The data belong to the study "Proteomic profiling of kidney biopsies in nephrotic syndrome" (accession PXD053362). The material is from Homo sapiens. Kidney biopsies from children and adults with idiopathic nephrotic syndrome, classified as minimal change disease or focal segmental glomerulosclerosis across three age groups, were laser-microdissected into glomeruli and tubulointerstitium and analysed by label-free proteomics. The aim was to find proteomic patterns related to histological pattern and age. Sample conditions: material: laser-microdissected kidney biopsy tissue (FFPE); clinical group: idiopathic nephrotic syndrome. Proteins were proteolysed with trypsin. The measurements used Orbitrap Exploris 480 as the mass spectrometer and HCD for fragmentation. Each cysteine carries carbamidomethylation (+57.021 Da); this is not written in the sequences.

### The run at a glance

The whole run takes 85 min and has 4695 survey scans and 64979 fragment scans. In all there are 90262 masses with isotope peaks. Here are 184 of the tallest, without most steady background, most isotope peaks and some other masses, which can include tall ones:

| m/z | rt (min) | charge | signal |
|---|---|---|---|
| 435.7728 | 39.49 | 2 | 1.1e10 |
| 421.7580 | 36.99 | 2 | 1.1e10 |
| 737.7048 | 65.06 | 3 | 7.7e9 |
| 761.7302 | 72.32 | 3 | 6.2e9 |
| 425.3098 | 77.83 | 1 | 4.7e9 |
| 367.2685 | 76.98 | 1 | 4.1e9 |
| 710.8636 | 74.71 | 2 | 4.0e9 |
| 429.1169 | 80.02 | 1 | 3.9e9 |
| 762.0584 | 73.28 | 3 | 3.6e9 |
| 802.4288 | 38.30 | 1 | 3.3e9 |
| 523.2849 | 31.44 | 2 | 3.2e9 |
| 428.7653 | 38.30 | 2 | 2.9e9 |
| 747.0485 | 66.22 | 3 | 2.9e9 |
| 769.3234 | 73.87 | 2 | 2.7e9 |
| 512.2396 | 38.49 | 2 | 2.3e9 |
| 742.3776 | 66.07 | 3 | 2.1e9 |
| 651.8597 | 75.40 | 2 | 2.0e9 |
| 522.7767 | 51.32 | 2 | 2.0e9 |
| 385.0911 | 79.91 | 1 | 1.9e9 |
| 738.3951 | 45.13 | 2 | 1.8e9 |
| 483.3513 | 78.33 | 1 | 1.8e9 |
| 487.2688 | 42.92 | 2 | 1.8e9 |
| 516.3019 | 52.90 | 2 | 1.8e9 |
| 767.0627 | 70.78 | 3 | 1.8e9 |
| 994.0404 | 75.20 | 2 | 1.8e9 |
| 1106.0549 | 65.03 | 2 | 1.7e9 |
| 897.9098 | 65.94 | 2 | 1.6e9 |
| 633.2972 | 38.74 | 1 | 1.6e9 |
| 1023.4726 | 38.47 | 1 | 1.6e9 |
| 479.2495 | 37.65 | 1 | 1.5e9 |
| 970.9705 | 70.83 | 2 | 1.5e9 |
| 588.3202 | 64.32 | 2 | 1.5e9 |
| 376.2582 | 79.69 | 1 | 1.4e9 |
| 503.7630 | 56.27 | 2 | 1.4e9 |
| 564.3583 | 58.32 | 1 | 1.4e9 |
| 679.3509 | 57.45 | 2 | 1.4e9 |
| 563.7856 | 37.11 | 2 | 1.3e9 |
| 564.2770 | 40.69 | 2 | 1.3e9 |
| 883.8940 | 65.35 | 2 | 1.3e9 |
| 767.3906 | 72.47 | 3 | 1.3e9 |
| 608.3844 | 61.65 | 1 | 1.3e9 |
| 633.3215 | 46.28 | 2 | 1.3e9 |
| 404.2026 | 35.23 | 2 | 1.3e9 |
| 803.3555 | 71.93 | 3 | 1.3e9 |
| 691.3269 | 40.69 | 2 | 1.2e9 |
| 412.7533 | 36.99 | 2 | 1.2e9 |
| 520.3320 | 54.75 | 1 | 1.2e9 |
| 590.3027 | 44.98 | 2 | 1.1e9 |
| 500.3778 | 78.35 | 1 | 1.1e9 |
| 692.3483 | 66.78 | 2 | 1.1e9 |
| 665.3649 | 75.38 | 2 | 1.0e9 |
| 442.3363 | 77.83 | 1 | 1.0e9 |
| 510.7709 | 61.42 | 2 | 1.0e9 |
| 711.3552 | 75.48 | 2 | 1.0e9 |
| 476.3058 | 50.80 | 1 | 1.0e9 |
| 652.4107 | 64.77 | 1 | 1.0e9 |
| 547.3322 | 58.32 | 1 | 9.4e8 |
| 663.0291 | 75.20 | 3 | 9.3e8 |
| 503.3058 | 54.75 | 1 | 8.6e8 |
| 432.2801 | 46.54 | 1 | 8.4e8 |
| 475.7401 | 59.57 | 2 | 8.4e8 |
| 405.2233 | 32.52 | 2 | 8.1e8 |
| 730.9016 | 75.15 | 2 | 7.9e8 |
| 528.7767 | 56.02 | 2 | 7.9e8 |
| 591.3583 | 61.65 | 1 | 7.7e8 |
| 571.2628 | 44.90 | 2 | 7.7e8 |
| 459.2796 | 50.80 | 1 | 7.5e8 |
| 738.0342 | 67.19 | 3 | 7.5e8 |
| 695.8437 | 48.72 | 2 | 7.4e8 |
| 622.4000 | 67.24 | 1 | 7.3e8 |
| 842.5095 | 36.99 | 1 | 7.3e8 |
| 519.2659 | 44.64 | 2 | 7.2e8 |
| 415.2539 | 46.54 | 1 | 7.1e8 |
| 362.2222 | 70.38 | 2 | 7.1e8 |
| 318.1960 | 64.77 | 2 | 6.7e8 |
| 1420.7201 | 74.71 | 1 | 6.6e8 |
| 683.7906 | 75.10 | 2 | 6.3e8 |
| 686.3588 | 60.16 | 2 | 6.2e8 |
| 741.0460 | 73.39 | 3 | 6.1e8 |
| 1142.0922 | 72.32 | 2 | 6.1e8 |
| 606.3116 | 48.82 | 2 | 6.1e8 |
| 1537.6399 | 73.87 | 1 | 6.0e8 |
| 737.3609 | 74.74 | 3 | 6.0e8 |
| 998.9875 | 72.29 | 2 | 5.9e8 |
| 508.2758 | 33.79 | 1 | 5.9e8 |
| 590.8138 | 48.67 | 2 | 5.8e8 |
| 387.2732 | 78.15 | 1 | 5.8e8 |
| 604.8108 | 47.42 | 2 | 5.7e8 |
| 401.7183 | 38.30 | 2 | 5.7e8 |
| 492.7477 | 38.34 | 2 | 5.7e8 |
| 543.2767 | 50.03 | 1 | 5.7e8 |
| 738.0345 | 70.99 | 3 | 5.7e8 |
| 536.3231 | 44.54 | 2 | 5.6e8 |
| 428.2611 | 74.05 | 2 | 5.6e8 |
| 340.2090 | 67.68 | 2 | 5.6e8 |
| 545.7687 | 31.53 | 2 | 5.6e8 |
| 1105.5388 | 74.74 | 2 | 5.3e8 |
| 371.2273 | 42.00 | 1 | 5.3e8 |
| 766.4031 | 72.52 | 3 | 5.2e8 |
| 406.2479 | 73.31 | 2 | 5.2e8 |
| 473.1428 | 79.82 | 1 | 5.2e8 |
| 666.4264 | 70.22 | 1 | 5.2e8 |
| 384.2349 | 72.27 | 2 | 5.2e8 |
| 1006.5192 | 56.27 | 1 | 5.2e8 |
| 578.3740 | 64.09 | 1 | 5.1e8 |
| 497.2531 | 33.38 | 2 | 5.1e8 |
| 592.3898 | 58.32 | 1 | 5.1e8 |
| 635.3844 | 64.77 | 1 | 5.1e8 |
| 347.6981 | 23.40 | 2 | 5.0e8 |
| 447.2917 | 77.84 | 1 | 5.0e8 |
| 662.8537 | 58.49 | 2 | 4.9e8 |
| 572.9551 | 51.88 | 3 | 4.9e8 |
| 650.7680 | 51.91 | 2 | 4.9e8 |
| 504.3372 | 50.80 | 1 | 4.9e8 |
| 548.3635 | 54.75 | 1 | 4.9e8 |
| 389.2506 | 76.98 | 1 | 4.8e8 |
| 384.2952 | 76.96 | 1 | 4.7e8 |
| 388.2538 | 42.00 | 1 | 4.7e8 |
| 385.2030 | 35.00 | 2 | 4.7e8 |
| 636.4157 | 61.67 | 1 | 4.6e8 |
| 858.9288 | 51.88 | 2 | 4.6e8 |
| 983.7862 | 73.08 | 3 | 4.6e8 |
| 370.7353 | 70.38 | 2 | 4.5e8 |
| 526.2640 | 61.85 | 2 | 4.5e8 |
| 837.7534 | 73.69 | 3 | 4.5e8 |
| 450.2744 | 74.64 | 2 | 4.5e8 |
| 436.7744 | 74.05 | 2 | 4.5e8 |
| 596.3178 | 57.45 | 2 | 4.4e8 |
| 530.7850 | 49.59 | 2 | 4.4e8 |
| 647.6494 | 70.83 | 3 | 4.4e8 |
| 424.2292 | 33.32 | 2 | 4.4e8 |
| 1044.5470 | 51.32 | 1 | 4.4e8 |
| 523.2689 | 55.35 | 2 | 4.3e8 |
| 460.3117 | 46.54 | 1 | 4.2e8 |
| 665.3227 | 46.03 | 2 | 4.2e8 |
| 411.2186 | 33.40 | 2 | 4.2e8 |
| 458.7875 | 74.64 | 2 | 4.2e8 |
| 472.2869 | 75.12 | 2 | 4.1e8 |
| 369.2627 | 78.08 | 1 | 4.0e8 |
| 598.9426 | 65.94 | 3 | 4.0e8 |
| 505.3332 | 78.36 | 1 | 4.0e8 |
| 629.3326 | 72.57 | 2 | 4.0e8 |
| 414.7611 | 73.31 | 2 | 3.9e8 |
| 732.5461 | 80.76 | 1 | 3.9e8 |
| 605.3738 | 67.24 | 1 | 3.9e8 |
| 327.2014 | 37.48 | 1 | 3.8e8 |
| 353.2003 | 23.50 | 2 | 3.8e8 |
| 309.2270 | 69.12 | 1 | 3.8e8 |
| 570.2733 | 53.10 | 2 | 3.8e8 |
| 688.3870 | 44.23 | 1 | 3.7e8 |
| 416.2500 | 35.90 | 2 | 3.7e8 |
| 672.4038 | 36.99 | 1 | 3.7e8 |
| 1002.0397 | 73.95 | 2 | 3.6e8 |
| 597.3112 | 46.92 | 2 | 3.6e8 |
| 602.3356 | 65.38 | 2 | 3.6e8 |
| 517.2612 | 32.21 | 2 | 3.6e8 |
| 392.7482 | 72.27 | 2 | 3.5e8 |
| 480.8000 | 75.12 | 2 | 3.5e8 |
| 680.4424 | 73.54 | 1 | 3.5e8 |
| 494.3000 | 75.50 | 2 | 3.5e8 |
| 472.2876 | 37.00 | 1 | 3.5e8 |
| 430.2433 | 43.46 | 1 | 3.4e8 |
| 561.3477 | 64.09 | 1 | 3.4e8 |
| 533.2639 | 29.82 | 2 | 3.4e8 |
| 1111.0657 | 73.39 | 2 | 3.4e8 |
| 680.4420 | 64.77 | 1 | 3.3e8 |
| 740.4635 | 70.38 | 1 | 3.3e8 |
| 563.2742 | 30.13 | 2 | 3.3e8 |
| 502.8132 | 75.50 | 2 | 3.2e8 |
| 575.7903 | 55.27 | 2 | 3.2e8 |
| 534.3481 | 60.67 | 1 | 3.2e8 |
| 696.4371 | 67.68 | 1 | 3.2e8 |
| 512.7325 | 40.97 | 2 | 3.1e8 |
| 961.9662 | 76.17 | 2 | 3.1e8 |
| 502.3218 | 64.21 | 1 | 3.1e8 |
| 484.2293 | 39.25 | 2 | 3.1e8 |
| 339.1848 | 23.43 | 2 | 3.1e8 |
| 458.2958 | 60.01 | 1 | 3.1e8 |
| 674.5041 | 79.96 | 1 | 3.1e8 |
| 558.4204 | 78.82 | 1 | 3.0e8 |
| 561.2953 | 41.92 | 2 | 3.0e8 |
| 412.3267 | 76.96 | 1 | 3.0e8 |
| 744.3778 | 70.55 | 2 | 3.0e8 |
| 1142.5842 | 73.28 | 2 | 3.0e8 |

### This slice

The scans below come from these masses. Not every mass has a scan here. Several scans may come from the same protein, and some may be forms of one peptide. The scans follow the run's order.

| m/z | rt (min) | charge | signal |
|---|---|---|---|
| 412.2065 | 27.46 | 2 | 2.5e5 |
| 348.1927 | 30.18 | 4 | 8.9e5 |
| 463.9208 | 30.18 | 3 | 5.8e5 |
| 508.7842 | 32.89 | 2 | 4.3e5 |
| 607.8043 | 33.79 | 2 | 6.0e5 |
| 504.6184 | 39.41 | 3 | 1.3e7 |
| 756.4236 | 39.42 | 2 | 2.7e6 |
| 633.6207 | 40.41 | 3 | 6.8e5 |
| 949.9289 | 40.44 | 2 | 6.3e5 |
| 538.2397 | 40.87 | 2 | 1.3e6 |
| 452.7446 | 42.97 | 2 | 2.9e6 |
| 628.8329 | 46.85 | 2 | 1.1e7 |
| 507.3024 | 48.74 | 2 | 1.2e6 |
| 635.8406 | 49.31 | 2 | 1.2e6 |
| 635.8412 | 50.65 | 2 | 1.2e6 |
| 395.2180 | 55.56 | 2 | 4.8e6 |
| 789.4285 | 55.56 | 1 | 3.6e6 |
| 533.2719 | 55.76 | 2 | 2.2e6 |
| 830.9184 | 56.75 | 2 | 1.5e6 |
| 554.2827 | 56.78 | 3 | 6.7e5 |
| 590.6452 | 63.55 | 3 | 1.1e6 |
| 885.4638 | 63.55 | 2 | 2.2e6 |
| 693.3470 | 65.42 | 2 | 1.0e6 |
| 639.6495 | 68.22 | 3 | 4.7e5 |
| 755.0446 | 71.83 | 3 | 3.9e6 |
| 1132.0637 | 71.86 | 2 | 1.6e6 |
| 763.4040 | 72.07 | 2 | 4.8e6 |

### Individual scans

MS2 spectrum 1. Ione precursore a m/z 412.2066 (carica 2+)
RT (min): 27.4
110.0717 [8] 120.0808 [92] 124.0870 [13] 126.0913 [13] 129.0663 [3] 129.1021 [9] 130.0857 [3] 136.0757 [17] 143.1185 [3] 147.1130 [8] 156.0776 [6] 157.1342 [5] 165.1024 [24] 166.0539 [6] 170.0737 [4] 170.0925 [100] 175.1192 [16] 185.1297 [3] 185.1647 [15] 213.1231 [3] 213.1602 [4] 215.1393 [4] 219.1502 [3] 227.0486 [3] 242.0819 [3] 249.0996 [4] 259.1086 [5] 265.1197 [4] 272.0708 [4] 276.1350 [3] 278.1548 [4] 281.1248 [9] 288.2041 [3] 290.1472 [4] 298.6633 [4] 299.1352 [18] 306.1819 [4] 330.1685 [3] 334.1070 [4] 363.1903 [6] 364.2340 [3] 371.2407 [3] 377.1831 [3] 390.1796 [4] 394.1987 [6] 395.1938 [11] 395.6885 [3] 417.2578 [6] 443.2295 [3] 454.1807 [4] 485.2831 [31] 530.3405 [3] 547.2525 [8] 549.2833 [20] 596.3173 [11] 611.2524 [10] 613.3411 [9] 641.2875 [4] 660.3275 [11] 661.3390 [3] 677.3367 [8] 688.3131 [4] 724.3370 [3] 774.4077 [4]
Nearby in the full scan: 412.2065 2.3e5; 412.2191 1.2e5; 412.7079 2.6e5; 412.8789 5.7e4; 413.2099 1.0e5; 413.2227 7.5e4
Peptide candidates:
1. VLAM[Oxidation]DMK, 80%
2. VLAMDM[Oxidation]K, 5%
Localization is not certain.
Source protein: Bifunctional epoxide hydrolase 2 (EPHX2, P34913)
Peak assignments, taking the likeliest candidate: 185.1647 = a2, 611.2524 = y5, 129.1021 = y1-H2O, 547.2525 = y5-CH4SO, 147.1130 = y1, 278.1548 = y2, 213.1602 = b2, 724.3370 = y6, 130.0857 = y1-NH3

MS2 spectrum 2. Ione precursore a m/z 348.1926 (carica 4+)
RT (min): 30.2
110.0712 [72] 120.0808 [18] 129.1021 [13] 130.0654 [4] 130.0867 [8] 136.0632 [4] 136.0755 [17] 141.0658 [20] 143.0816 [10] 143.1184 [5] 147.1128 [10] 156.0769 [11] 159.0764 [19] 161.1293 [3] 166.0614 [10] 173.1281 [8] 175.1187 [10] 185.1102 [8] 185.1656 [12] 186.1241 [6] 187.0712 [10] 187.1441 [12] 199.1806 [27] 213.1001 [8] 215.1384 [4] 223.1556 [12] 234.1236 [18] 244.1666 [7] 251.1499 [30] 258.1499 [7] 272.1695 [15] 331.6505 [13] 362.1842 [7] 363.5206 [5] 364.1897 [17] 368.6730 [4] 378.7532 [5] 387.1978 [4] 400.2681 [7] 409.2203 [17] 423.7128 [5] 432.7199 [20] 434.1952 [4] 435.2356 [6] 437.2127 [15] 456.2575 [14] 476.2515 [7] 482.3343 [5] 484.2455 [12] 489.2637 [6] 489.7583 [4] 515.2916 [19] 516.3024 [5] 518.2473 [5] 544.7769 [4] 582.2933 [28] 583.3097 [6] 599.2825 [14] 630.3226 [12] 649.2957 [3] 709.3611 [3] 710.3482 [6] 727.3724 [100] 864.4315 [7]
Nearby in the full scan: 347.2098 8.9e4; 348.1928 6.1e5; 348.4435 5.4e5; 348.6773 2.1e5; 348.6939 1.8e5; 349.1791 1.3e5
Peptide candidates:
1. IIGELHPDDRPK, 99%
Source protein: Cytochrome b5 (CYB5A, P00167)
Peak assignments: 727.3724 = y6, 110.0712 = imm(H), 251.1499 = internal LH, 582.2933 = y10++, 199.1806 = a2, 432.7199 = y7++, 515.2916 = y4, 159.0764 = internal GE-CO, 364.1897 = y6++, 437.2127 = internal GELH, 129.1021 = y1-H2O, 223.1556 = internal LH-CO, 630.3226 = y5, 147.1128 = y1, 187.0712 = internal GE, 130.0867 = y1-NH3, 864.4315 = y7, 244.1666 = y2, 400.2681 = y3, 258.1499 = y4++, 710.3482 = y6-NH3, 489.2637 = y8++, 423.7128 = y7-H2O++, 544.7769 = y9-H2O++, 709.3611 = y6-H2O

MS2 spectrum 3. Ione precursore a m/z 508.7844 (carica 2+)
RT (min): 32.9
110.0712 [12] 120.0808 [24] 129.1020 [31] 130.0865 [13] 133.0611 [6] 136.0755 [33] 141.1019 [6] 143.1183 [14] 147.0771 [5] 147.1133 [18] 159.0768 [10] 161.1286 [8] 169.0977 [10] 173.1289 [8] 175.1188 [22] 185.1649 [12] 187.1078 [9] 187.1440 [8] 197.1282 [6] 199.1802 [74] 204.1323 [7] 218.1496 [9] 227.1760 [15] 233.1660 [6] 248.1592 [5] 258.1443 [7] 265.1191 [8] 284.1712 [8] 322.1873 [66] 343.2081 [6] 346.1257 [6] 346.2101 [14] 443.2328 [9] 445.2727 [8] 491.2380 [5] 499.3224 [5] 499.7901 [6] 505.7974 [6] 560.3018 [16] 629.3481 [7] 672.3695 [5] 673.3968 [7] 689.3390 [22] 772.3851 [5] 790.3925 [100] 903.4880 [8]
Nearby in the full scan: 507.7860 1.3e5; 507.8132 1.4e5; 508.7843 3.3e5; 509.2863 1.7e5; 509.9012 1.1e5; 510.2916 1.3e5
Peptide candidates: no confident match

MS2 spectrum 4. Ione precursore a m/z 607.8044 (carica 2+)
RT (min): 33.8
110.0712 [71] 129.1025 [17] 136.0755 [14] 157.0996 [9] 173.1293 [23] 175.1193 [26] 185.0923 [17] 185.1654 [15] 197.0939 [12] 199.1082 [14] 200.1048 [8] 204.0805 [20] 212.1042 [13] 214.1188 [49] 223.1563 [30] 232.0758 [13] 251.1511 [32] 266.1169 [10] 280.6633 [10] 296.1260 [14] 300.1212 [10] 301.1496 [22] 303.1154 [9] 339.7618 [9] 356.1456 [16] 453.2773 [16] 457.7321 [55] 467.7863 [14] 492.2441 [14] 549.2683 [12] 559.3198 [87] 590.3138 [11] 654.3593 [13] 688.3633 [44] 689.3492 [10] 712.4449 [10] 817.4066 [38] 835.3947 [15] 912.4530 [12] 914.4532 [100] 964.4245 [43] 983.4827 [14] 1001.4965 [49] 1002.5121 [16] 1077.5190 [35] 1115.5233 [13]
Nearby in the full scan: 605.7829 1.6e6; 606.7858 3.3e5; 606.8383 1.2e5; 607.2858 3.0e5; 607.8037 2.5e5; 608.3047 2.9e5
Peptide candidates:
1. VNSPEEPSLSR, 99%
Source protein: Bifunctional epoxide hydrolase 2 (EPHX2, P34913)
Peak assignments: 914.4532 = y8, 559.3198 = y5, 457.7321 = y8++, 1001.4965 = y9, 214.1188 = b2, 688.3633 = y6, 817.4066 = y7, 175.1193 = y1, 301.1496 = b3, 185.0923 = internal SP, 356.1456 = internal PEE, 492.2441 = y9-H2O++, 983.4827 = y9-H2O, 1115.5233 = y10, 549.2683 = y10-H2O++, 197.0939 = b2-NH3

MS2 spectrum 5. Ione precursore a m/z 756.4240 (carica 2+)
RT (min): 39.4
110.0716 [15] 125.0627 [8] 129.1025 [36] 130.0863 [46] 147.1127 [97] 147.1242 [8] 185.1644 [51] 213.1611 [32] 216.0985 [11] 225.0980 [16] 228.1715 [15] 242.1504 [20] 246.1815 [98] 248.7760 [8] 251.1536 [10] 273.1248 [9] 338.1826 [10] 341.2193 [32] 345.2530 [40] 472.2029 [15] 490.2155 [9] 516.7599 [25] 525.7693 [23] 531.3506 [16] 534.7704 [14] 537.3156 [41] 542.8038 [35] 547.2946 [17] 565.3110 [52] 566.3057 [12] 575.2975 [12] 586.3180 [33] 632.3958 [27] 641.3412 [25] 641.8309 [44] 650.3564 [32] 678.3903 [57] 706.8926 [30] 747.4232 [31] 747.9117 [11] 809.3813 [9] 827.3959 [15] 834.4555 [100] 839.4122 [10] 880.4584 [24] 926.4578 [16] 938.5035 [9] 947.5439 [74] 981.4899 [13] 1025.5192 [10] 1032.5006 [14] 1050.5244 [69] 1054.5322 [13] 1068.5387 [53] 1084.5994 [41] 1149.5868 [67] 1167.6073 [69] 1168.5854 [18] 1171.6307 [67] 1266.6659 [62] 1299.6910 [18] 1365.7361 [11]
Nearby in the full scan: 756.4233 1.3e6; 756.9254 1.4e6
Peptide candidates:
1. VLQSHISDTSVVVK, 99%
Source protein: Keratin, type II cuticular Hb6 (KRT86, O43790) (or a close relative), a common contaminant
Peak assignments: 834.4555 = y8, 246.1815 = y2, 147.1127 = y1, 947.5439 = y9, 1167.6073 = b11, 1050.5244 = b10-H2O, 1171.6307 = y11, 1149.5868 = b11-H2O, 1266.6659 = b12, 678.3903 = b6, 1068.5387 = b10, 565.3110 = b5, 185.1644 = a2, 130.0863 = y1-NH3, 641.8309 = y12-NH3++, 1084.5994 = y10, 537.3156 = a5, 345.2530 = y3, 129.1025 = y1-H2O, 542.8038 = y10++, 586.3180 = y11++, 213.1611 = b2, 341.2193 = b3, 650.3564 = y12++, 747.4232 = y7, 706.8926 = y13++, 632.3958 = y6, 641.3412 = y12-H2O++, 880.4584 = b8, 525.7693 = b10-H2O++, 242.1504 = internal LQ, 1299.6910 = y12, 547.2946 = b5-H2O, 225.0980 = internal SH, 531.3506 = y5, 228.1715 = y2-H2O, 110.0716 = imm(H), 534.7704 = b10++, 981.4899 = b9, 575.2975 = b11-H2O++, 747.9117 = precursor-NH3++, 216.0985 = internal QS, 1365.7361 = b13, 338.1826 = internal SHI

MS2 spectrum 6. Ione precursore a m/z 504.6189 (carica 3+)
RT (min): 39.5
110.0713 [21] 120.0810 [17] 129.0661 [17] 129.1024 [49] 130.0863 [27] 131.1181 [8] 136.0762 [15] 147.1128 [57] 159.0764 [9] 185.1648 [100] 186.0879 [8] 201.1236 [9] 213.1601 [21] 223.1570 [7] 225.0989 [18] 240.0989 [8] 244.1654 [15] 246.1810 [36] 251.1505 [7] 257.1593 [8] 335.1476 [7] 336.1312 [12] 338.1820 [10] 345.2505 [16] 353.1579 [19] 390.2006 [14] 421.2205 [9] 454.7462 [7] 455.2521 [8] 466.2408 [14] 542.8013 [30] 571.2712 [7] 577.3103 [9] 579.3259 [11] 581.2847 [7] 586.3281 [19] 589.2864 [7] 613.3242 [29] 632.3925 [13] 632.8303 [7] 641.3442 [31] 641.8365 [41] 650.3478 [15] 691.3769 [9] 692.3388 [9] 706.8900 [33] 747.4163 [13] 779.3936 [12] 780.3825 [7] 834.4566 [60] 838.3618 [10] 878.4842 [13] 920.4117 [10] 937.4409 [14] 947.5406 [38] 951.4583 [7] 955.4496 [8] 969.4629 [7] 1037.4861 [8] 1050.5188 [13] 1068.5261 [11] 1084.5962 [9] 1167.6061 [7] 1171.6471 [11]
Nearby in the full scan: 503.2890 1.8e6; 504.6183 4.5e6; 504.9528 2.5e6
Same neutral mass as scan 5, at another charge and at about the same time. Recurring here: that scan's y8, y9, y10, y10++, y11, y11++, y12++ and y13++.
Peptide candidates:
1. VLQSHISDTSVVVK, 99%
Source protein: Keratin, type II cuticular Hb6 (KRT86, O43790) (or a close relative), a common contaminant
Peak assignments: 185.1648 = a2, 834.4566 = y8, 147.1128 = y1, 129.1024 = y1-H2O, 641.8365 = y12-NH3++, 947.5406 = y9, 246.1810 = y2, 706.8900 = y13++, 641.3442 = y12-H2O++, 542.8013 = y10++, 130.0863 = y1-NH3, 213.1601 = b2, 110.0713 = imm(H), 353.1579 = internal QSH, 586.3281 = y11++, 225.0989 = internal SH, 345.2505 = y3, 650.3478 = y12++, 466.2408 = internal LQSH, 1050.5188 = b10-H2O, 632.3925 = y6, 747.4163 = y7, 1068.5261 = b10, 1171.6471 = y11, 338.1820 = internal SHI, 1084.5962 = y10, 577.3103 = y11-H2O++, 201.1236 = internal IS, 251.1505 = internal HI, 335.1476 = internal QSH-H2O, 223.1570 = internal HI-CO, 1167.6061 = b11

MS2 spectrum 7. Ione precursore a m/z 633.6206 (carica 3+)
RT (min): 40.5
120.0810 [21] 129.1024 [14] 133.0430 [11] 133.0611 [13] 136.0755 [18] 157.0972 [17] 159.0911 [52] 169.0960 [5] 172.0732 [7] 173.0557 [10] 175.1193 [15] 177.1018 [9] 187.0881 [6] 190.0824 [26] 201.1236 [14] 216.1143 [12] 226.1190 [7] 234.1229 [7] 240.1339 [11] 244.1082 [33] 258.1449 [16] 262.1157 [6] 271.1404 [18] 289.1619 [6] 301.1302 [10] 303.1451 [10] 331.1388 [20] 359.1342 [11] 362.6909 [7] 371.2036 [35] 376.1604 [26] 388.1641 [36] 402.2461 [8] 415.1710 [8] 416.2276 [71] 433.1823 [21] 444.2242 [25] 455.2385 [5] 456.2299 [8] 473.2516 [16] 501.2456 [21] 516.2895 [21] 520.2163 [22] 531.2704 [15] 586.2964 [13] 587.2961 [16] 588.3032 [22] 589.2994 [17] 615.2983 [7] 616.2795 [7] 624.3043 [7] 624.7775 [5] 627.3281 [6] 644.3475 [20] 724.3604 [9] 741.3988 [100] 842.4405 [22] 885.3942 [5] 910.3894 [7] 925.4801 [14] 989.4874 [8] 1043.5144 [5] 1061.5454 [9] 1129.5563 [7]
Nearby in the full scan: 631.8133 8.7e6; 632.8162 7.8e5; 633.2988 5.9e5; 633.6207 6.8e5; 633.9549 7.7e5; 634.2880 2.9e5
Peptide candidates:
1. VGNFSSCSAM[Oxidation]TPQNLNR, 99%
Source protein: Keratin, type II cuticular Hb4 (KRT84, Q9NSB2) (or a close relative), a common contaminant
Peak assignments: 741.3988 = y6, 371.2036 = y6++, 842.4405 = y7, 120.0810 = imm(F), 516.2895 = y4, 644.3475 = y5, 271.1404 = b3, 157.0972 = b2, 175.1193 = y1, 129.1024 = a2, 925.4801 = y8-CH4SO, 133.0430 = imm(C(cam)), 402.2461 = y3, 989.4874 = y8, 362.6909 = y6-NH3++, 289.1619 = y2

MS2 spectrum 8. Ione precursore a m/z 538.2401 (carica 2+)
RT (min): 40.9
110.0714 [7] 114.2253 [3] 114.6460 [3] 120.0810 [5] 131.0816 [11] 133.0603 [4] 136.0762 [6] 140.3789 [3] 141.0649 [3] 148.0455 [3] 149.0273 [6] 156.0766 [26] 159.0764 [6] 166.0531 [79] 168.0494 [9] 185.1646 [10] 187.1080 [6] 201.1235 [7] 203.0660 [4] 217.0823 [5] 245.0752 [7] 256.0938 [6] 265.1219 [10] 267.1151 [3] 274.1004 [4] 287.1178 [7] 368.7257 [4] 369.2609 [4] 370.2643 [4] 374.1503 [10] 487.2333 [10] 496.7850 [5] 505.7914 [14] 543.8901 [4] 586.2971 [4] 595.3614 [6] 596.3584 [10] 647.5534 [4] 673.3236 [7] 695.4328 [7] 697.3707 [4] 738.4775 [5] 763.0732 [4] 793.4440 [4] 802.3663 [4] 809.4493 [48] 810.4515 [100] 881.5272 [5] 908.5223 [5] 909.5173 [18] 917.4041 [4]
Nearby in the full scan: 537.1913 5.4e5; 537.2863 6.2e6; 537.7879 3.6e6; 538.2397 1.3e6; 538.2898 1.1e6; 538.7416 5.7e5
Peptide candidates:
1. ASDESVLSMH, 99%
Source protein: Bifunctional epoxide hydrolase 2 (EPHX2, P34913)
Peak assignments: 156.0766 = y1, 131.0816 = a2, 487.2333 = y4, 374.1503 = y3, 110.0714 = imm(H), 287.1178 = y2, 673.3236 = y6, 159.0764 = b2, 256.0938 = b3-H2O, 802.3663 = y7, 917.4041 = y8, 586.2971 = y5, 274.1004 = b3, 141.0649 = b2-H2O

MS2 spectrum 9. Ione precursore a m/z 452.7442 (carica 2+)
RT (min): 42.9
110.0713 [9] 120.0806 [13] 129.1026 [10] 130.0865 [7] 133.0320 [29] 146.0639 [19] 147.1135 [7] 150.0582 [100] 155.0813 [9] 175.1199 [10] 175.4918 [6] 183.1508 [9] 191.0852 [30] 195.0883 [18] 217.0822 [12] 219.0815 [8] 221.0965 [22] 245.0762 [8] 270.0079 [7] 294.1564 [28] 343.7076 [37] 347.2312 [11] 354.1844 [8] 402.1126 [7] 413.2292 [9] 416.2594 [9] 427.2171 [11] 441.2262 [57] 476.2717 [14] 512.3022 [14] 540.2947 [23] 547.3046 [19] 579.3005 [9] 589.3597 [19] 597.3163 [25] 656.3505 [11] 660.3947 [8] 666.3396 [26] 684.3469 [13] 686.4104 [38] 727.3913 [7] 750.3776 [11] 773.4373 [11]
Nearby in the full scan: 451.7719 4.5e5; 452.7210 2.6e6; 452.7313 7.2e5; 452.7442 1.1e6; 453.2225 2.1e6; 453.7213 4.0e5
Peptide candidates:
1. MSPLESIK, 99%
Source protein: Bifunctional epoxide hydrolase 2 (EPHX2, P34913)
Peak assignments: 686.4104 = y6, 343.7076 = y6++, 191.0852 = a2, 589.3597 = y5, 476.2717 = y4, 773.4373 = y7, 427.2171 = internal SPLE, 347.2312 = y3, 129.1026 = y1-H2O, 219.0815 = b2, 147.1135 = y1, 130.0865 = y1-NH3

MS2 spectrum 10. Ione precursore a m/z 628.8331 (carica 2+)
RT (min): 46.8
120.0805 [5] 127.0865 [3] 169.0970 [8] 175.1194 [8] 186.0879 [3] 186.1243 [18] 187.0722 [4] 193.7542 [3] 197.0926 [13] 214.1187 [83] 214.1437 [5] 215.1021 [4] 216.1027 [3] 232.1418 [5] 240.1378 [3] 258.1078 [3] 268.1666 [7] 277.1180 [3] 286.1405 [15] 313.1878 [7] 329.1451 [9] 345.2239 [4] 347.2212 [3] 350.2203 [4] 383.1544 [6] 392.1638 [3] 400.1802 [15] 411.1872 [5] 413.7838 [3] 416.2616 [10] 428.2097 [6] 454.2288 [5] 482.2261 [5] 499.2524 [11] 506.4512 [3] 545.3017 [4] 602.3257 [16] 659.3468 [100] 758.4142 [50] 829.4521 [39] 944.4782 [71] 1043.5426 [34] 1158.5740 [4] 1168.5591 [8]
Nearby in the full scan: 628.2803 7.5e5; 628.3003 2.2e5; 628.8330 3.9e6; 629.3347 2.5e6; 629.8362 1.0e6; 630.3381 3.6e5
Peptide candidates:
1. VNVDAVGGEALGR, 99%
Source protein: Hemoglobin subunit delta (HBD, P02042) (or a close relative)
Peak assignments: 659.3468 = y7, 214.1187 = b2, 944.4782 = y10, 758.4142 = y8, 829.4521 = y9, 1043.5426 = y11, 186.1243 = a2, 602.3257 = y6, 286.1405 = internal VDA, 400.1802 = internal NVDA, 197.0926 = b2-NH3, 499.2524 = b5, 416.2616 = y4, 329.1451 = internal NVD, 175.1194 = y1, 313.1878 = b3, 428.2097 = b4, 232.1418 = y2, 482.2261 = b5-NH3, 411.1872 = b4-NH3, 215.1021 = internal VD, 187.0722 = internal DA, 545.3017 = y5, 345.2239 = y3, 258.1078 = internal GEA

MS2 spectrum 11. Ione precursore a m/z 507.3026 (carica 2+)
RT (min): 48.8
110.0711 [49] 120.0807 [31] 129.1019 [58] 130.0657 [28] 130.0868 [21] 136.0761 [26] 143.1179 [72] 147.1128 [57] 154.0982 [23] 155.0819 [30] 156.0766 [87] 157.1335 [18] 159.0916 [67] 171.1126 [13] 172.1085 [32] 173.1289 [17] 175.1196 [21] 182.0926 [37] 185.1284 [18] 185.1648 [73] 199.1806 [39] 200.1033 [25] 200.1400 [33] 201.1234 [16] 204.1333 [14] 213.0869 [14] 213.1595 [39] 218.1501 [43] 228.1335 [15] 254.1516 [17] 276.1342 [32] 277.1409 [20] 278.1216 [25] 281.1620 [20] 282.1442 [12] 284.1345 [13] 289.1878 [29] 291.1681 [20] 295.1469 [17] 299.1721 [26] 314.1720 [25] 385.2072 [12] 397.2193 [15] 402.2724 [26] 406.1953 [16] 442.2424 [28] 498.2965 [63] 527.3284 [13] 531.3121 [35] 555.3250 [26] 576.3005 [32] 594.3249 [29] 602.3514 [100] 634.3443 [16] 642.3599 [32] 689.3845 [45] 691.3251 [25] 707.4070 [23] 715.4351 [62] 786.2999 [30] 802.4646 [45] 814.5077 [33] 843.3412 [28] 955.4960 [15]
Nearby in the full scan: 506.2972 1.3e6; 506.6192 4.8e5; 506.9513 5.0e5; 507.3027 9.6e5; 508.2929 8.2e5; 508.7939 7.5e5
Peptide candidates:
1. QAVLAELAAK, 99%
Source protein: Alanine aminotransferase 1 (GPT, P24298)
Peak assignments: 602.3514 = y6, 498.2965 = precursor-H2O++, 715.4351 = y7, 129.1019 = y1-H2O, 147.1128 = y1, 218.1501 = y2, 182.0926 = b2-H2O, 531.3121 = y5, 814.5077 = y8, 200.1400 = y2-H2O, 172.1085 = a2, 594.3249 = b6-H2O, 289.1878 = y3, 299.1721 = b3, 402.2724 = y4, 314.1720 = internal LAE, 200.1033 = b2, 707.4070 = b7-H2O, 130.0868 = y1-NH3, 281.1620 = b3-H2O, 201.1234 = y2-NH3, 282.1442 = b3-NH3, 385.2072 = internal AELA

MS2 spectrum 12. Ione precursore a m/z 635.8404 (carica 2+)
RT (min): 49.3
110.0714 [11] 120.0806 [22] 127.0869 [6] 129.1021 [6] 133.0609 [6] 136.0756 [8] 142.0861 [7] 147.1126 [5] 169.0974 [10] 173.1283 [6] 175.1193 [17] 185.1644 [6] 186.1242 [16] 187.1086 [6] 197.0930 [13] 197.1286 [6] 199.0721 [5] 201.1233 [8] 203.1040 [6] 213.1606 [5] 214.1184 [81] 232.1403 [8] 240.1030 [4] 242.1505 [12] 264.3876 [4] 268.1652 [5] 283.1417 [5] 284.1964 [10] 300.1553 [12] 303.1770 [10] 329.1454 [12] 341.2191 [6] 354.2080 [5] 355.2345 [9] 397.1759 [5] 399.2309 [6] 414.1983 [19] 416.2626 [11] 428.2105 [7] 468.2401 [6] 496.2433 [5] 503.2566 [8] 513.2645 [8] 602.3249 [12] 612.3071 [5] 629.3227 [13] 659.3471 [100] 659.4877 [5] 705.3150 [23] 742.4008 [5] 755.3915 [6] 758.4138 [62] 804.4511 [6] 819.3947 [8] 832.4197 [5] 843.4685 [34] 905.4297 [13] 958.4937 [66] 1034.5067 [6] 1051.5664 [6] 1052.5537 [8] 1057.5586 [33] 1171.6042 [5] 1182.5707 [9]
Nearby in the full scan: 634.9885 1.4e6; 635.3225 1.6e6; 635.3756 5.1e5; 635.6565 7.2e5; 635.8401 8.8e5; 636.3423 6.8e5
Peptide candidates: unknown

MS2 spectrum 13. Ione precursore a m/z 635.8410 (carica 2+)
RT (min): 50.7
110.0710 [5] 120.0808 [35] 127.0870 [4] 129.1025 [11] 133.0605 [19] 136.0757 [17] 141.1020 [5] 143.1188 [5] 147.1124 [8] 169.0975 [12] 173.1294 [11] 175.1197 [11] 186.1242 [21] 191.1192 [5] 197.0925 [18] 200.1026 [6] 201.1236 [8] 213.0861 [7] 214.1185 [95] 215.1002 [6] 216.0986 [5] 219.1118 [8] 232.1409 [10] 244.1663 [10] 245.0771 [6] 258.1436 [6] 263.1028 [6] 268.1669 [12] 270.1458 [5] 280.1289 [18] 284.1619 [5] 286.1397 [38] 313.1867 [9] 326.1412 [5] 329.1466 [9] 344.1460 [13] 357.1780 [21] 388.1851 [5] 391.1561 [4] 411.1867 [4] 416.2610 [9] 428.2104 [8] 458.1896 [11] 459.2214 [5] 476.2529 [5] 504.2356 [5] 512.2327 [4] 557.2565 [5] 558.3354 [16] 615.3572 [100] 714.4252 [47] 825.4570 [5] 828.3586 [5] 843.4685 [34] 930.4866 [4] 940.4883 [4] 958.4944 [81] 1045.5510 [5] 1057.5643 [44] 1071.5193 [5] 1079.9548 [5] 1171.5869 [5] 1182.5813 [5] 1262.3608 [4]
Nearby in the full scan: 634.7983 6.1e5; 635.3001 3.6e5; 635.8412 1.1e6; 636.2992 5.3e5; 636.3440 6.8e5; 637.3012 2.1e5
Compared with scan 10, the neutral mass is about 14.02 Da heavier. Shared peaks include scan 10's b2, b3, b4, y1, y2 and y4. Moved by the same mass: scan 10's y9 to 843.4685, y10 to 958.4944, y11 to 1057.5643.
Peptide candidates:
1. VNVDAVGGE[Methyl]ALGR, 80%
Source protein: Hemoglobin subunit delta (HBD, P02042) (or a close relative), if the peptide is right
Peak assignments: 214.1185 = b2, 958.4944 = y10, 1057.5643 = y11, 286.1397 = internal VDA, 843.4685 = y9, 357.1780 = internal VGGE[Methyl], 186.1242 = a2, 197.0925 = b2-NH3, 175.1197 = y1, 232.1409 = y2, 416.2610 = y4, 313.1867 = b3, 329.1466 = internal NVD, 428.2104 = b4, 825.4570 = y9-H2O, 940.4883 = y10-H2O, 411.1867 = b4-NH3

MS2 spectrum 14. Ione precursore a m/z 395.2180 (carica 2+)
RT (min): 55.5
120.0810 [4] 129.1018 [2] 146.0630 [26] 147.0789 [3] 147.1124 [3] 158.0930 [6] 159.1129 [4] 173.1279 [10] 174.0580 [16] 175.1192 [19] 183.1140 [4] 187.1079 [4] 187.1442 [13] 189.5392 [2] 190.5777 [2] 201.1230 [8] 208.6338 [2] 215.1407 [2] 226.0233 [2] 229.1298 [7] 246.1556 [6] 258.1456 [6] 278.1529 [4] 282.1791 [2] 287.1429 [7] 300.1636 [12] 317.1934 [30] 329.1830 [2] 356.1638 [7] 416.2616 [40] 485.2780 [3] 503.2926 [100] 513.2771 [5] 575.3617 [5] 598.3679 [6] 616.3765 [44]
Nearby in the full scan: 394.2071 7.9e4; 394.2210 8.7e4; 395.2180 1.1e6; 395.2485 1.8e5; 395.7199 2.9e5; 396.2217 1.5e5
Peptide candidates:
1. [Acetyl]-MLSAVAR, 95%
Source protein: Dehydrogenase/reductase SDR family member 2, mitochondrial (DHRS2, Q13268)
Peak assignments: 503.2926 = y5, 616.3765 = y6, 416.2616 = y4, 146.0630 = a1, 175.1192 = y1, 174.0580 = b1, 173.1279 = internal LS-CO, 201.1230 = internal LS, 229.1298 = y2-NH3, 287.1429 = b2, 356.1638 = b3-H2O, 598.3679 = y6-H2O, 158.0930 = y1-NH3, 258.1456 = internal SAV, 246.1556 = y2, 183.1140 = internal LS-H2O, 485.2780 = y5-H2O, 208.6338 = y4++, 329.1830 = internal SAVA

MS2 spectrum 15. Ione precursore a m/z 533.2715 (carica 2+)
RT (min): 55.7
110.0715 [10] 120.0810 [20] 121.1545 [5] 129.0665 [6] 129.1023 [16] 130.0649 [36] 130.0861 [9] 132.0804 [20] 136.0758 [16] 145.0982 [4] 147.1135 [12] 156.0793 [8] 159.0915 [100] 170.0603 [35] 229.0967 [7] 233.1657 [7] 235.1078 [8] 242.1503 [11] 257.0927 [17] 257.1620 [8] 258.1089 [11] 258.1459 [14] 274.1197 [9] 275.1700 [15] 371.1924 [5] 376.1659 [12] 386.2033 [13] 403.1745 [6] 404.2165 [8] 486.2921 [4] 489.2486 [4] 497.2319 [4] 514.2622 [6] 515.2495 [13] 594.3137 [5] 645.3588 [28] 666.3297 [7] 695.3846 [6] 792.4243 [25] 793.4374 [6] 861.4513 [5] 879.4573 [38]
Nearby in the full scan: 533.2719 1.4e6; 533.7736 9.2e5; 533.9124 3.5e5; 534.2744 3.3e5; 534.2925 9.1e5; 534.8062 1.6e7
Peptide candidates:
1. WSFLQEQK, 99%
Source protein: Keratin, type II cuticular Hb4 (KRT84, Q9NSB2) (or a close relative), a common contaminant
Peak assignments: 159.0915 = imm(W), 879.4573 = y7, 645.3588 = y5, 792.4243 = y6, 120.0810 = imm(F), 129.1023 = y1-H2O, 275.1700 = y2, 258.1459 = y2-NH3, 386.2033 = y3-H2O, 515.2495 = y4-NH3, 147.1135 = y1, 258.1089 = internal QE, 242.1503 = internal LQ, 130.0861 = y1-NH3, 274.1197 = b2, 235.1078 = internal SF, 257.1620 = y2-H2O, 404.2165 = y3, 514.2622 = y4-H2O, 403.1745 = b3-H2O, 861.4513 = y7-H2O, 371.1924 = internal LQE

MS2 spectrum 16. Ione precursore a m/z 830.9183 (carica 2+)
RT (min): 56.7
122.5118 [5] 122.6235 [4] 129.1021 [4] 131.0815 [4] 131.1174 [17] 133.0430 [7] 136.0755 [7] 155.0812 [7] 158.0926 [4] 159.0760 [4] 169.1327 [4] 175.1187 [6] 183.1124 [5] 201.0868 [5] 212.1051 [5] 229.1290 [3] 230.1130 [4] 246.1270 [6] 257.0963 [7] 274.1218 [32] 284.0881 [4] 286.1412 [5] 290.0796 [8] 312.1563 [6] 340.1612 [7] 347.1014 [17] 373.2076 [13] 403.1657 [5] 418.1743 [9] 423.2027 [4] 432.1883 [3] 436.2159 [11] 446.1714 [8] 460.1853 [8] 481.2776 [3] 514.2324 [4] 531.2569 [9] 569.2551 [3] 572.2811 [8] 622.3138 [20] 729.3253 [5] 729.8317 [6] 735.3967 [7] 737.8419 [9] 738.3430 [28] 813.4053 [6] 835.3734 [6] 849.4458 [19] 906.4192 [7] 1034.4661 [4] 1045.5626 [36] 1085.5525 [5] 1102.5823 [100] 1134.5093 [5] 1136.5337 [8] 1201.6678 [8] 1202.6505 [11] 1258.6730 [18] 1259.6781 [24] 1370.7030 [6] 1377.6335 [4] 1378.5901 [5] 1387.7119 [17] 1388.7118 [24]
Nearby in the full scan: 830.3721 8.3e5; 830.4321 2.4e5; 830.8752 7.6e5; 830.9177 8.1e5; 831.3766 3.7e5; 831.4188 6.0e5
Peptide candidates:
1. LCEGVGPVNISVSSSR, 99%
Source protein: Keratin, type II cuticular Hb4 (KRT84, Q9NSB2) (or a close relative), a common contaminant
Peak assignments: 1102.5823 = y11, 1045.5626 = y10, 274.1218 = b2, 1388.7118 = y14 M+1, 1259.6781 = y13 M+1, 622.3138 = y6, 849.4458 = y8, 1258.6730 = y13, 1387.7119 = y14, 347.1014 = internal CEG, 436.2159 = y4, 446.1714 = internal CEGV, 290.0796 = internal CE, 460.1853 = b4, 155.0812 = internal GP, 735.3967 = y7, 133.0430 = imm(C(cam)), 246.1270 = a2, 175.1187 = y1, 1085.5525 = y11-NH3, 286.1412 = internal EGV, 403.1657 = b3, 158.0926 = y1-NH3, 432.1883 = a4

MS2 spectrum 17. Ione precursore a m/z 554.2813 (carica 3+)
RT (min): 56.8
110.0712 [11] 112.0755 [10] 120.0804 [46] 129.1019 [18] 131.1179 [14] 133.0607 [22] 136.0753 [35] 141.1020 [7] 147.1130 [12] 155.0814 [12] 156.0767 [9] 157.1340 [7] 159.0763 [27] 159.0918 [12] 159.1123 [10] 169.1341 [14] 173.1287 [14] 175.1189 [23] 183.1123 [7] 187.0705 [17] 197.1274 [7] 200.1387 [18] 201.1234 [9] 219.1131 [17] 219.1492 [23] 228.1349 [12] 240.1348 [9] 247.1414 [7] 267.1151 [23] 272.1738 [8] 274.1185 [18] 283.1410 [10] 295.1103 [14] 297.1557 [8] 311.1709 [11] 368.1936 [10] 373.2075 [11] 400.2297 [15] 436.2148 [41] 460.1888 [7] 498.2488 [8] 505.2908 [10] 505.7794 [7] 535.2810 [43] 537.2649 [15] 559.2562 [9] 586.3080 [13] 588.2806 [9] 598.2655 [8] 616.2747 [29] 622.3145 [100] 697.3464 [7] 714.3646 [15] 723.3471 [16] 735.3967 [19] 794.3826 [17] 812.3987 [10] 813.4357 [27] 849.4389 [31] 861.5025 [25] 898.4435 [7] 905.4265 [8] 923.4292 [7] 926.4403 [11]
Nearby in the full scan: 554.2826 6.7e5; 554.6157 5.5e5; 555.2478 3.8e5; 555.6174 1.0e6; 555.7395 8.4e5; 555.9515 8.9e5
The same neutral mass as scan 16, in a different charge state and at about the same time. Shared peaks include scan 16's b2, b4, y1, y4, y6, y7 and y8.
Peptide candidates:
1. LCEGVGPVNISVSSSR, 99%
Source protein: Keratin, type II cuticular Hb4 (KRT84, Q9NSB2) (or a close relative), a common contaminant
Peak assignments: 622.3145 = y6, 535.2810 = y5, 436.2148 = y4, 849.4389 = y8, 616.2747 = b6, 175.1189 = y1, 735.3967 = y7, 274.1185 = b2, 794.3826 = b8-H2O, 311.1709 = internal PVN, 926.4403 = b9, 812.3987 = b8, 368.1936 = internal GPVN, 588.2806 = a6, 559.2562 = b5, 598.2655 = b6-H2O, 460.1888 = b4, 898.4435 = a9

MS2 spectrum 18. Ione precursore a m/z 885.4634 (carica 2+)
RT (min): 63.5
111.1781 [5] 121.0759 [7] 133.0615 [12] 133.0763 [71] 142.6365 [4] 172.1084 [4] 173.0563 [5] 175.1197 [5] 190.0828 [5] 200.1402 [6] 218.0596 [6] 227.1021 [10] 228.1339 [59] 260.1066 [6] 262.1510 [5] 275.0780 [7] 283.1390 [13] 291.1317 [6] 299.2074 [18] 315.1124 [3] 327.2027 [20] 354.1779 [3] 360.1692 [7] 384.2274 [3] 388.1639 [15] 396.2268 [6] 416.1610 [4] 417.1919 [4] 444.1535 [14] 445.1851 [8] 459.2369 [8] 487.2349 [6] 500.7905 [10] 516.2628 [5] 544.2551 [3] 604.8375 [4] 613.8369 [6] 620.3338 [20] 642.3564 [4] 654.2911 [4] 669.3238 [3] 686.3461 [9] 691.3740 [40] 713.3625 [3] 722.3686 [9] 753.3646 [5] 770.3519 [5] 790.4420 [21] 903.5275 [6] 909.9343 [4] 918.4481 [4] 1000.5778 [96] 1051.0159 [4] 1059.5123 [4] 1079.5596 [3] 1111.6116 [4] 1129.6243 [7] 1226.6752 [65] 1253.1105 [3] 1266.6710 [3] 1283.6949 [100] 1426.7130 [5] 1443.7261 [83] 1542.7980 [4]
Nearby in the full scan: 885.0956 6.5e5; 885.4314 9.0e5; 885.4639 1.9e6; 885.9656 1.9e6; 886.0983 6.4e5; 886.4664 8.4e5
Peptide candidates:
1. GGLVCGPEPLVAGSTLSR, 99%
Source protein: Keratin, type II cuticular Hb4 (KRT84, Q9NSB2) (or a close relative), a common contaminant
Peak assignments: 1283.6949 = y13, 1000.5778 = y10, 1443.7261 = y14, 1226.6752 = y12, 228.1339 = b3, 691.3740 = y7, 790.4420 = y8, 327.2027 = b4, 620.3338 = y6, 299.2074 = a4, 444.1535 = internal CGPE, 227.1021 = internal PE, 500.7905 = y10++, 722.3686 = y14++, 459.2369 = a5, 1129.6243 = y11, 613.8369 = y12++, 487.2349 = b5, 903.5275 = y9, 200.1402 = a3, 260.1066 = internal VC, 218.0596 = internal CG, 262.1510 = y2, 516.2628 = a6, 175.1197 = y1, 1426.7130 = y14-NH3, 770.3519 = b8, 604.8375 = y12-H2O++, 1542.7980 = y15, 642.3564 = y13++, 1111.6116 = y11-H2O, 1266.6710 = y13-NH3, 713.3625 = y14-H2O++, 1079.5596 = b11, 315.1124 = internal CGP, 544.2551 = b6

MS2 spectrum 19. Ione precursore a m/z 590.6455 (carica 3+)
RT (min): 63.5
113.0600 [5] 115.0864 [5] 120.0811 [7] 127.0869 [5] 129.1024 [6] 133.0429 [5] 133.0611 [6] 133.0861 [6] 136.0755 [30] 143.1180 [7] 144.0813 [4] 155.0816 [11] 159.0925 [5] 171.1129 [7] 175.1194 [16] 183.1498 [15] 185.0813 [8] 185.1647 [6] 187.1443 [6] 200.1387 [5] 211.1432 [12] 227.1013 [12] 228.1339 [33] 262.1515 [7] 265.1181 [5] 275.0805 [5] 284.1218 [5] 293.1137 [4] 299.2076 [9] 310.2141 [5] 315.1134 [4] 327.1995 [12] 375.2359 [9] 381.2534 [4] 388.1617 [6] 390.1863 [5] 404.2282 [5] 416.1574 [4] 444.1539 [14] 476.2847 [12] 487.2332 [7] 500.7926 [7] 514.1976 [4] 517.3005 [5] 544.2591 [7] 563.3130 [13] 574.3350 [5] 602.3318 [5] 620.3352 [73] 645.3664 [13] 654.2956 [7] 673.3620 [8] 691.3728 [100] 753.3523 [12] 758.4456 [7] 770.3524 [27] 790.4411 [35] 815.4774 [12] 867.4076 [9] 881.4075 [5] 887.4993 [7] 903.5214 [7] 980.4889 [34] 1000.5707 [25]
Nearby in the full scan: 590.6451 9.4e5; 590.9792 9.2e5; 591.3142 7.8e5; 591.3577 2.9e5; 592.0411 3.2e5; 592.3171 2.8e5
The same neutral mass as scan 18, in a different charge state and at about the same time. The peaks in common include that scan's y1, y2, y6, y7, y8, y9, y10 and y10++.
Peptide candidates:
1. GGLVCGPEPLVAGSTLSR, 99%
Source protein: Keratin, type II cuticular Hb4 (KRT84, Q9NSB2) (or a close relative), a common contaminant
Peak assignments: 691.3728 = y7, 620.3352 = y6, 790.4411 = y8, 980.4889 = b10, 228.1339 = b3, 770.3524 = b8, 1000.5707 = y10, 175.1194 = y1, 183.1498 = internal PL-CO, 444.1539 = internal CGPE, 563.3130 = y5, 227.1013 = internal PE, 327.1995 = b4, 211.1432 = internal PL, 476.2847 = y4, 155.0816 = internal GP, 375.2359 = y3, 299.2076 = a4, 867.4076 = b9, 673.3620 = y7-H2O, 171.1129 = internal GL, 143.1180 = internal GL-CO, 903.5214 = y9, 544.2591 = b6, 262.1515 = y2, 487.2332 = b5, 500.7926 = y10++, 602.3318 = y6-H2O, 284.1218 = internal GPE, 133.0429 = imm(C(cam)), 200.1387 = a3, 310.2141 = internal PLV, 127.0869 = internal GP-CO, 315.1134 = internal CGP

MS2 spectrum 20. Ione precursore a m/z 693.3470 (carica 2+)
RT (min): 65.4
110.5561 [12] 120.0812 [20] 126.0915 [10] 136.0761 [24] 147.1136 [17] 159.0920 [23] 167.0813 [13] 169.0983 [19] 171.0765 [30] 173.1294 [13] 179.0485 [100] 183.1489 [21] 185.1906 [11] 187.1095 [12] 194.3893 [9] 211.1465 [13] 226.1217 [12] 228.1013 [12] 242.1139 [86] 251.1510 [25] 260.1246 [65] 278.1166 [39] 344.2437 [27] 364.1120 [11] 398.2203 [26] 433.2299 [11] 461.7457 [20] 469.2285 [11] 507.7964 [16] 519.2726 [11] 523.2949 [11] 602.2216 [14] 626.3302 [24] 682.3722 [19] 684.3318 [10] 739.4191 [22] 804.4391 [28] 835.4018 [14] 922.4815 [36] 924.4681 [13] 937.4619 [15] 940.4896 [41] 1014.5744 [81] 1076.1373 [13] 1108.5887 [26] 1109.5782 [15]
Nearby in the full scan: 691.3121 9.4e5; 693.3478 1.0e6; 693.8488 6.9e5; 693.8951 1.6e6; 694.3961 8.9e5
Peptide candidates:
1. LHFVELGSGPAVC, 99%
Source protein: Bifunctional epoxide hydrolase 2 (EPHX2, P34913)
Peak assignments: 179.0485 = y1, 242.1139 = internal SGP, 940.4896 = b9, 278.1166 = y2, 922.4815 = b9-H2O, 398.2203 = b3, 1108.5887 = b11, 251.1510 = b2, 626.3302 = b5, 739.4191 = b6, 461.7457 = b9-H2O++, 120.0812 = imm(F), 519.2726 = b10++, 433.2299 = b8-H2O++

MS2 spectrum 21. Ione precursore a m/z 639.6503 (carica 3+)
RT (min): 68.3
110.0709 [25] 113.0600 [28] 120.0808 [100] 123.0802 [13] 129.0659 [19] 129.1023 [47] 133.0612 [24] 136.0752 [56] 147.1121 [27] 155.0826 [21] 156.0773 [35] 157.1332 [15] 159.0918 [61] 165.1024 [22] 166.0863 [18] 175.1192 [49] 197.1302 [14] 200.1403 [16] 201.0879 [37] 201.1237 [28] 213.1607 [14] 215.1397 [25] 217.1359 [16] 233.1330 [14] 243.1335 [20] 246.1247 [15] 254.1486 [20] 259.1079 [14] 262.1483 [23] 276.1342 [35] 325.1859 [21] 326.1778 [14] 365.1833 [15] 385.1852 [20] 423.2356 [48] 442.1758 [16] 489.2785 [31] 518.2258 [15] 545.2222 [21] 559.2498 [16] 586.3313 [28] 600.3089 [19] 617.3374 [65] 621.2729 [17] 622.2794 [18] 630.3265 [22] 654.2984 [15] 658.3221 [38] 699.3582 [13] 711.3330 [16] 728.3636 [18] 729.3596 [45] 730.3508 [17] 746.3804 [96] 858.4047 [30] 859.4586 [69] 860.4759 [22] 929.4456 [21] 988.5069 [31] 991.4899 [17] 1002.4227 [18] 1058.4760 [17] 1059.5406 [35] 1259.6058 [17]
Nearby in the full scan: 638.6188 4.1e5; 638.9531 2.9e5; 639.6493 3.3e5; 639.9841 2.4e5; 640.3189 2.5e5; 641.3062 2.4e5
Peptide candidates:
1. FQEPGVAEAELEQNLSR, 99%
Source protein: Bifunctional epoxide hydrolase 2 (EPHX2, P34913)
Peak assignments: 120.0808 = imm(F), 746.3804 = y6, 859.4586 = y7, 617.3374 = y5, 175.1192 = y1, 729.3596 = b7, 658.3221 = b6, 201.0879 = internal AE, 276.1342 = b2, 1059.5406 = y9, 489.2785 = y4, 988.5069 = y8, 858.4047 = b8, 201.1237 = internal LS, 215.1397 = internal EL-CO, 262.1483 = y2, 630.3265 = y11++, 155.0826 = internal PG, 929.4456 = b9, 325.1859 = internal PGVA, 243.1335 = internal EL, 254.1486 = internal PGV, 600.3089 = y5-NH3, 728.3636 = y6-H2O, 1058.4760 = b10, 1259.6058 = y11, 559.2498 = b5, 711.3330 = b7-H2O, 365.1833 = y6-NH3++, 259.1079 = b2-NH3, 699.3582 = y13-H2O++

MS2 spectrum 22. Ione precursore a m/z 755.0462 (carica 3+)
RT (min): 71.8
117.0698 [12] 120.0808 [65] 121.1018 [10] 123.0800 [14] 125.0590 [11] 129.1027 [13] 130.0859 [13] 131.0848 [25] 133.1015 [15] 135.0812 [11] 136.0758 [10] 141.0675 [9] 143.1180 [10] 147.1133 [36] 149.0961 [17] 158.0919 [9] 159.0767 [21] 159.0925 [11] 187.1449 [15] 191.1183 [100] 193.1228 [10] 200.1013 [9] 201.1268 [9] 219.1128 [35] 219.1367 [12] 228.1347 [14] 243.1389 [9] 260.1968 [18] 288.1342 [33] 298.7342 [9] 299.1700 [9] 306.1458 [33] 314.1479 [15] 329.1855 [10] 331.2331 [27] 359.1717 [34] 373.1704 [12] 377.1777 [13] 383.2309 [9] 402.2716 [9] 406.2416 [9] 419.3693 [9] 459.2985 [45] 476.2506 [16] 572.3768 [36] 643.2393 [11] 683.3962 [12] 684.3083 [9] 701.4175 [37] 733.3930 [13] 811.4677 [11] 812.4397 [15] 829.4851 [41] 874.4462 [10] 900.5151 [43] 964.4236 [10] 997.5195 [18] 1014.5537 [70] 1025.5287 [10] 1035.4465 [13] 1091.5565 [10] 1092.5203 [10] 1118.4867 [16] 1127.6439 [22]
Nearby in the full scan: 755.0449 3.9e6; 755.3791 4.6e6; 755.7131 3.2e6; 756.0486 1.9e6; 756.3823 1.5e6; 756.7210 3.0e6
Peptide candidates:
1. AFSAVDTDGNGTINAQELGAALK, 99%
Source protein: Calmodulin-like protein 5 (CALML5, Q9NZT1), a common contaminant
Peak assignments: 191.1183 = a2, 1014.5537 = y10, 120.0808 = imm(F), 459.2985 = y5, 900.5151 = y9, 829.4851 = y8, 701.4175 = y7, 147.1133 = y1, 572.3768 = y6, 219.1128 = b2, 359.1717 = b4-H2O, 288.1342 = b3-H2O, 306.1458 = b3, 331.2331 = y3, 1127.6439 = y11, 159.0767 = internal SA, 997.5195 = y10-NH3, 260.1968 = y2, 1118.4867 = b12-H2O, 476.2506 = b5, 314.1479 = internal NAQ, 812.4397 = y8-NH3, 228.1347 = internal IN, 130.0859 = y1-NH3, 129.1027 = y1-H2O, 377.1777 = b4, 1035.4465 = b11, 373.1704 = internal SAVD, 683.3962 = y7-H2O, 811.4677 = y8-H2O, 193.1228 = y4-NH3++, 402.2716 = y4, 406.2416 = y8-H2O++, 141.0675 = internal SA-H2O, 200.1013 = internal AQ, 299.1700 = internal INA

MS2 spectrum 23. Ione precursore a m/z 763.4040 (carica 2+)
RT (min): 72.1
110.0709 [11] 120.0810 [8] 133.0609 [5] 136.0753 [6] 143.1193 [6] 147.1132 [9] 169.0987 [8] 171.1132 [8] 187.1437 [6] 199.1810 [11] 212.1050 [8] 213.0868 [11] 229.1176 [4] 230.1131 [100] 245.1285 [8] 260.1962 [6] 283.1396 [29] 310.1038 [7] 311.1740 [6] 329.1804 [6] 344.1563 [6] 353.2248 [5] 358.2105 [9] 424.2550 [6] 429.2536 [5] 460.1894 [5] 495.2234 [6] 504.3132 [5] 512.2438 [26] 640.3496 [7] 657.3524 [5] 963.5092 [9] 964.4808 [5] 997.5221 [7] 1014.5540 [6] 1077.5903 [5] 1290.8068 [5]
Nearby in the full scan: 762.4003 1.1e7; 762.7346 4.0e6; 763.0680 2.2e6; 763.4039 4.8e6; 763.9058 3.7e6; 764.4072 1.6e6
Peptide candidates:
1. AVASLNTPFIPANPN, 99%
Source protein: Bifunctional epoxide hydrolase 2 (EPHX2, P34913)
Peak assignments: 230.1131 = y2, 283.1396 = internal PAN, 512.2438 = y5, 213.0868 = y2-NH3, 358.2105 = internal PFI, 171.1132 = b2, 245.1285 = internal PF, 120.0810 = imm(F), 997.5221 = b10-NH3, 329.1804 = b4, 424.2550 = b5-H2O, 495.2234 = y5-NH3, 1014.5540 = b10, 311.1740 = b4-H2O, 344.1563 = y3, 143.1193 = a2, 657.3524 = b7, 133.0609 = y1

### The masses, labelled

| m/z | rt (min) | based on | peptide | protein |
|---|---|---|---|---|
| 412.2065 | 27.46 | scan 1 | VLAM[Oxidation]DMK (site uncertain) | EPHX2 |
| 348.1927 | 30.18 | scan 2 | IIGELHPDDRPK | CYB5A |
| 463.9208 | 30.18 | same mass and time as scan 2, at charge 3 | IIGELHPDDRPK | CYB5A |
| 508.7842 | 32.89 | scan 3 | no label | - |
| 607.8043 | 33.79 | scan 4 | VNSPEEPSLSR | EPHX2 |
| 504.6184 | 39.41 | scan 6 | VLQSHISDTSVVVK | KRT86 (or a close relative), a contaminant |
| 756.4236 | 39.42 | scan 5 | VLQSHISDTSVVVK | KRT86 (or a close relative), a contaminant |
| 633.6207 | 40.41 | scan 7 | VGNFSSCSAM[Oxidation]TPQNLNR | KRT84 (or a close relative), a contaminant |
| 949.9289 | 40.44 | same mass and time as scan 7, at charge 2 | VGNFSSCSAM[Oxidation]TPQNLNR | KRT84 (or a close relative), a contaminant |
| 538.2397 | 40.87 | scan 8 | ASDESVLSMH | EPHX2 |
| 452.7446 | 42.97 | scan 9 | MSPLESIK | EPHX2 |
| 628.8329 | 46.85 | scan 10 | VNVDAVGGEALGR | HBD (or a close relative) |
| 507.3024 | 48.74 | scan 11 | QAVLAELAAK | GPT |
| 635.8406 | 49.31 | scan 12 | no label | - |
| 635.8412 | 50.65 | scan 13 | VNVDAVGGE[Methyl]ALGR (uncertain) | HBD (or a close relative), if the peptide is right |
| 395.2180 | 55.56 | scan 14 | [Acetyl]-MLSAVAR | DHRS2 |
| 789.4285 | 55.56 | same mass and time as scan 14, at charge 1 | [Acetyl]-MLSAVAR | DHRS2 |
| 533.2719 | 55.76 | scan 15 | WSFLQEQK | KRT84 (or a close relative), a contaminant |
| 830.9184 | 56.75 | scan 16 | LCEGVGPVNISVSSSR | KRT84 (or a close relative), a contaminant |
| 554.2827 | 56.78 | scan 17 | LCEGVGPVNISVSSSR | KRT84 (or a close relative), a contaminant |
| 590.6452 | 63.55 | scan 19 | GGLVCGPEPLVAGSTLSR | KRT84 (or a close relative), a contaminant |
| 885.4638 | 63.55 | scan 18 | GGLVCGPEPLVAGSTLSR | KRT84 (or a close relative), a contaminant |
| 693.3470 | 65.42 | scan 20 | LHFVELGSGPAVC | EPHX2 |
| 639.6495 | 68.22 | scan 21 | FQEPGVAEAELEQNLSR | EPHX2 |
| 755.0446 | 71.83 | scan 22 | AFSAVDTDGNGTINAQELGAALK | CALML5, a contaminant |
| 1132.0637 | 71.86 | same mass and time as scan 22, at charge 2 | AFSAVDTDGNGTINAQELGAALK | CALML5, a contaminant |
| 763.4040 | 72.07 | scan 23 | AVASLNTPFIPANPN | EPHX2 |

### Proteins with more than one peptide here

- Scans 1, 4, 8, 9, 20, 21 and 23: 7 peptides of Bifunctional epoxide hydrolase 2 (EPHX2, P34913). These scans cover residues 250-262, 288-294, 354-376, 387-403, 411-420 and 430-440 of its 555 residues.
- Scans 7, 15, 16, 17, 18 and 19: 4 peptides of Keratin, type II cuticular Hb4 (KRT84, Q9NSB2), a common contaminant. These scans cover residues 14-30, 197-204 and 476-509 of its 600 residues.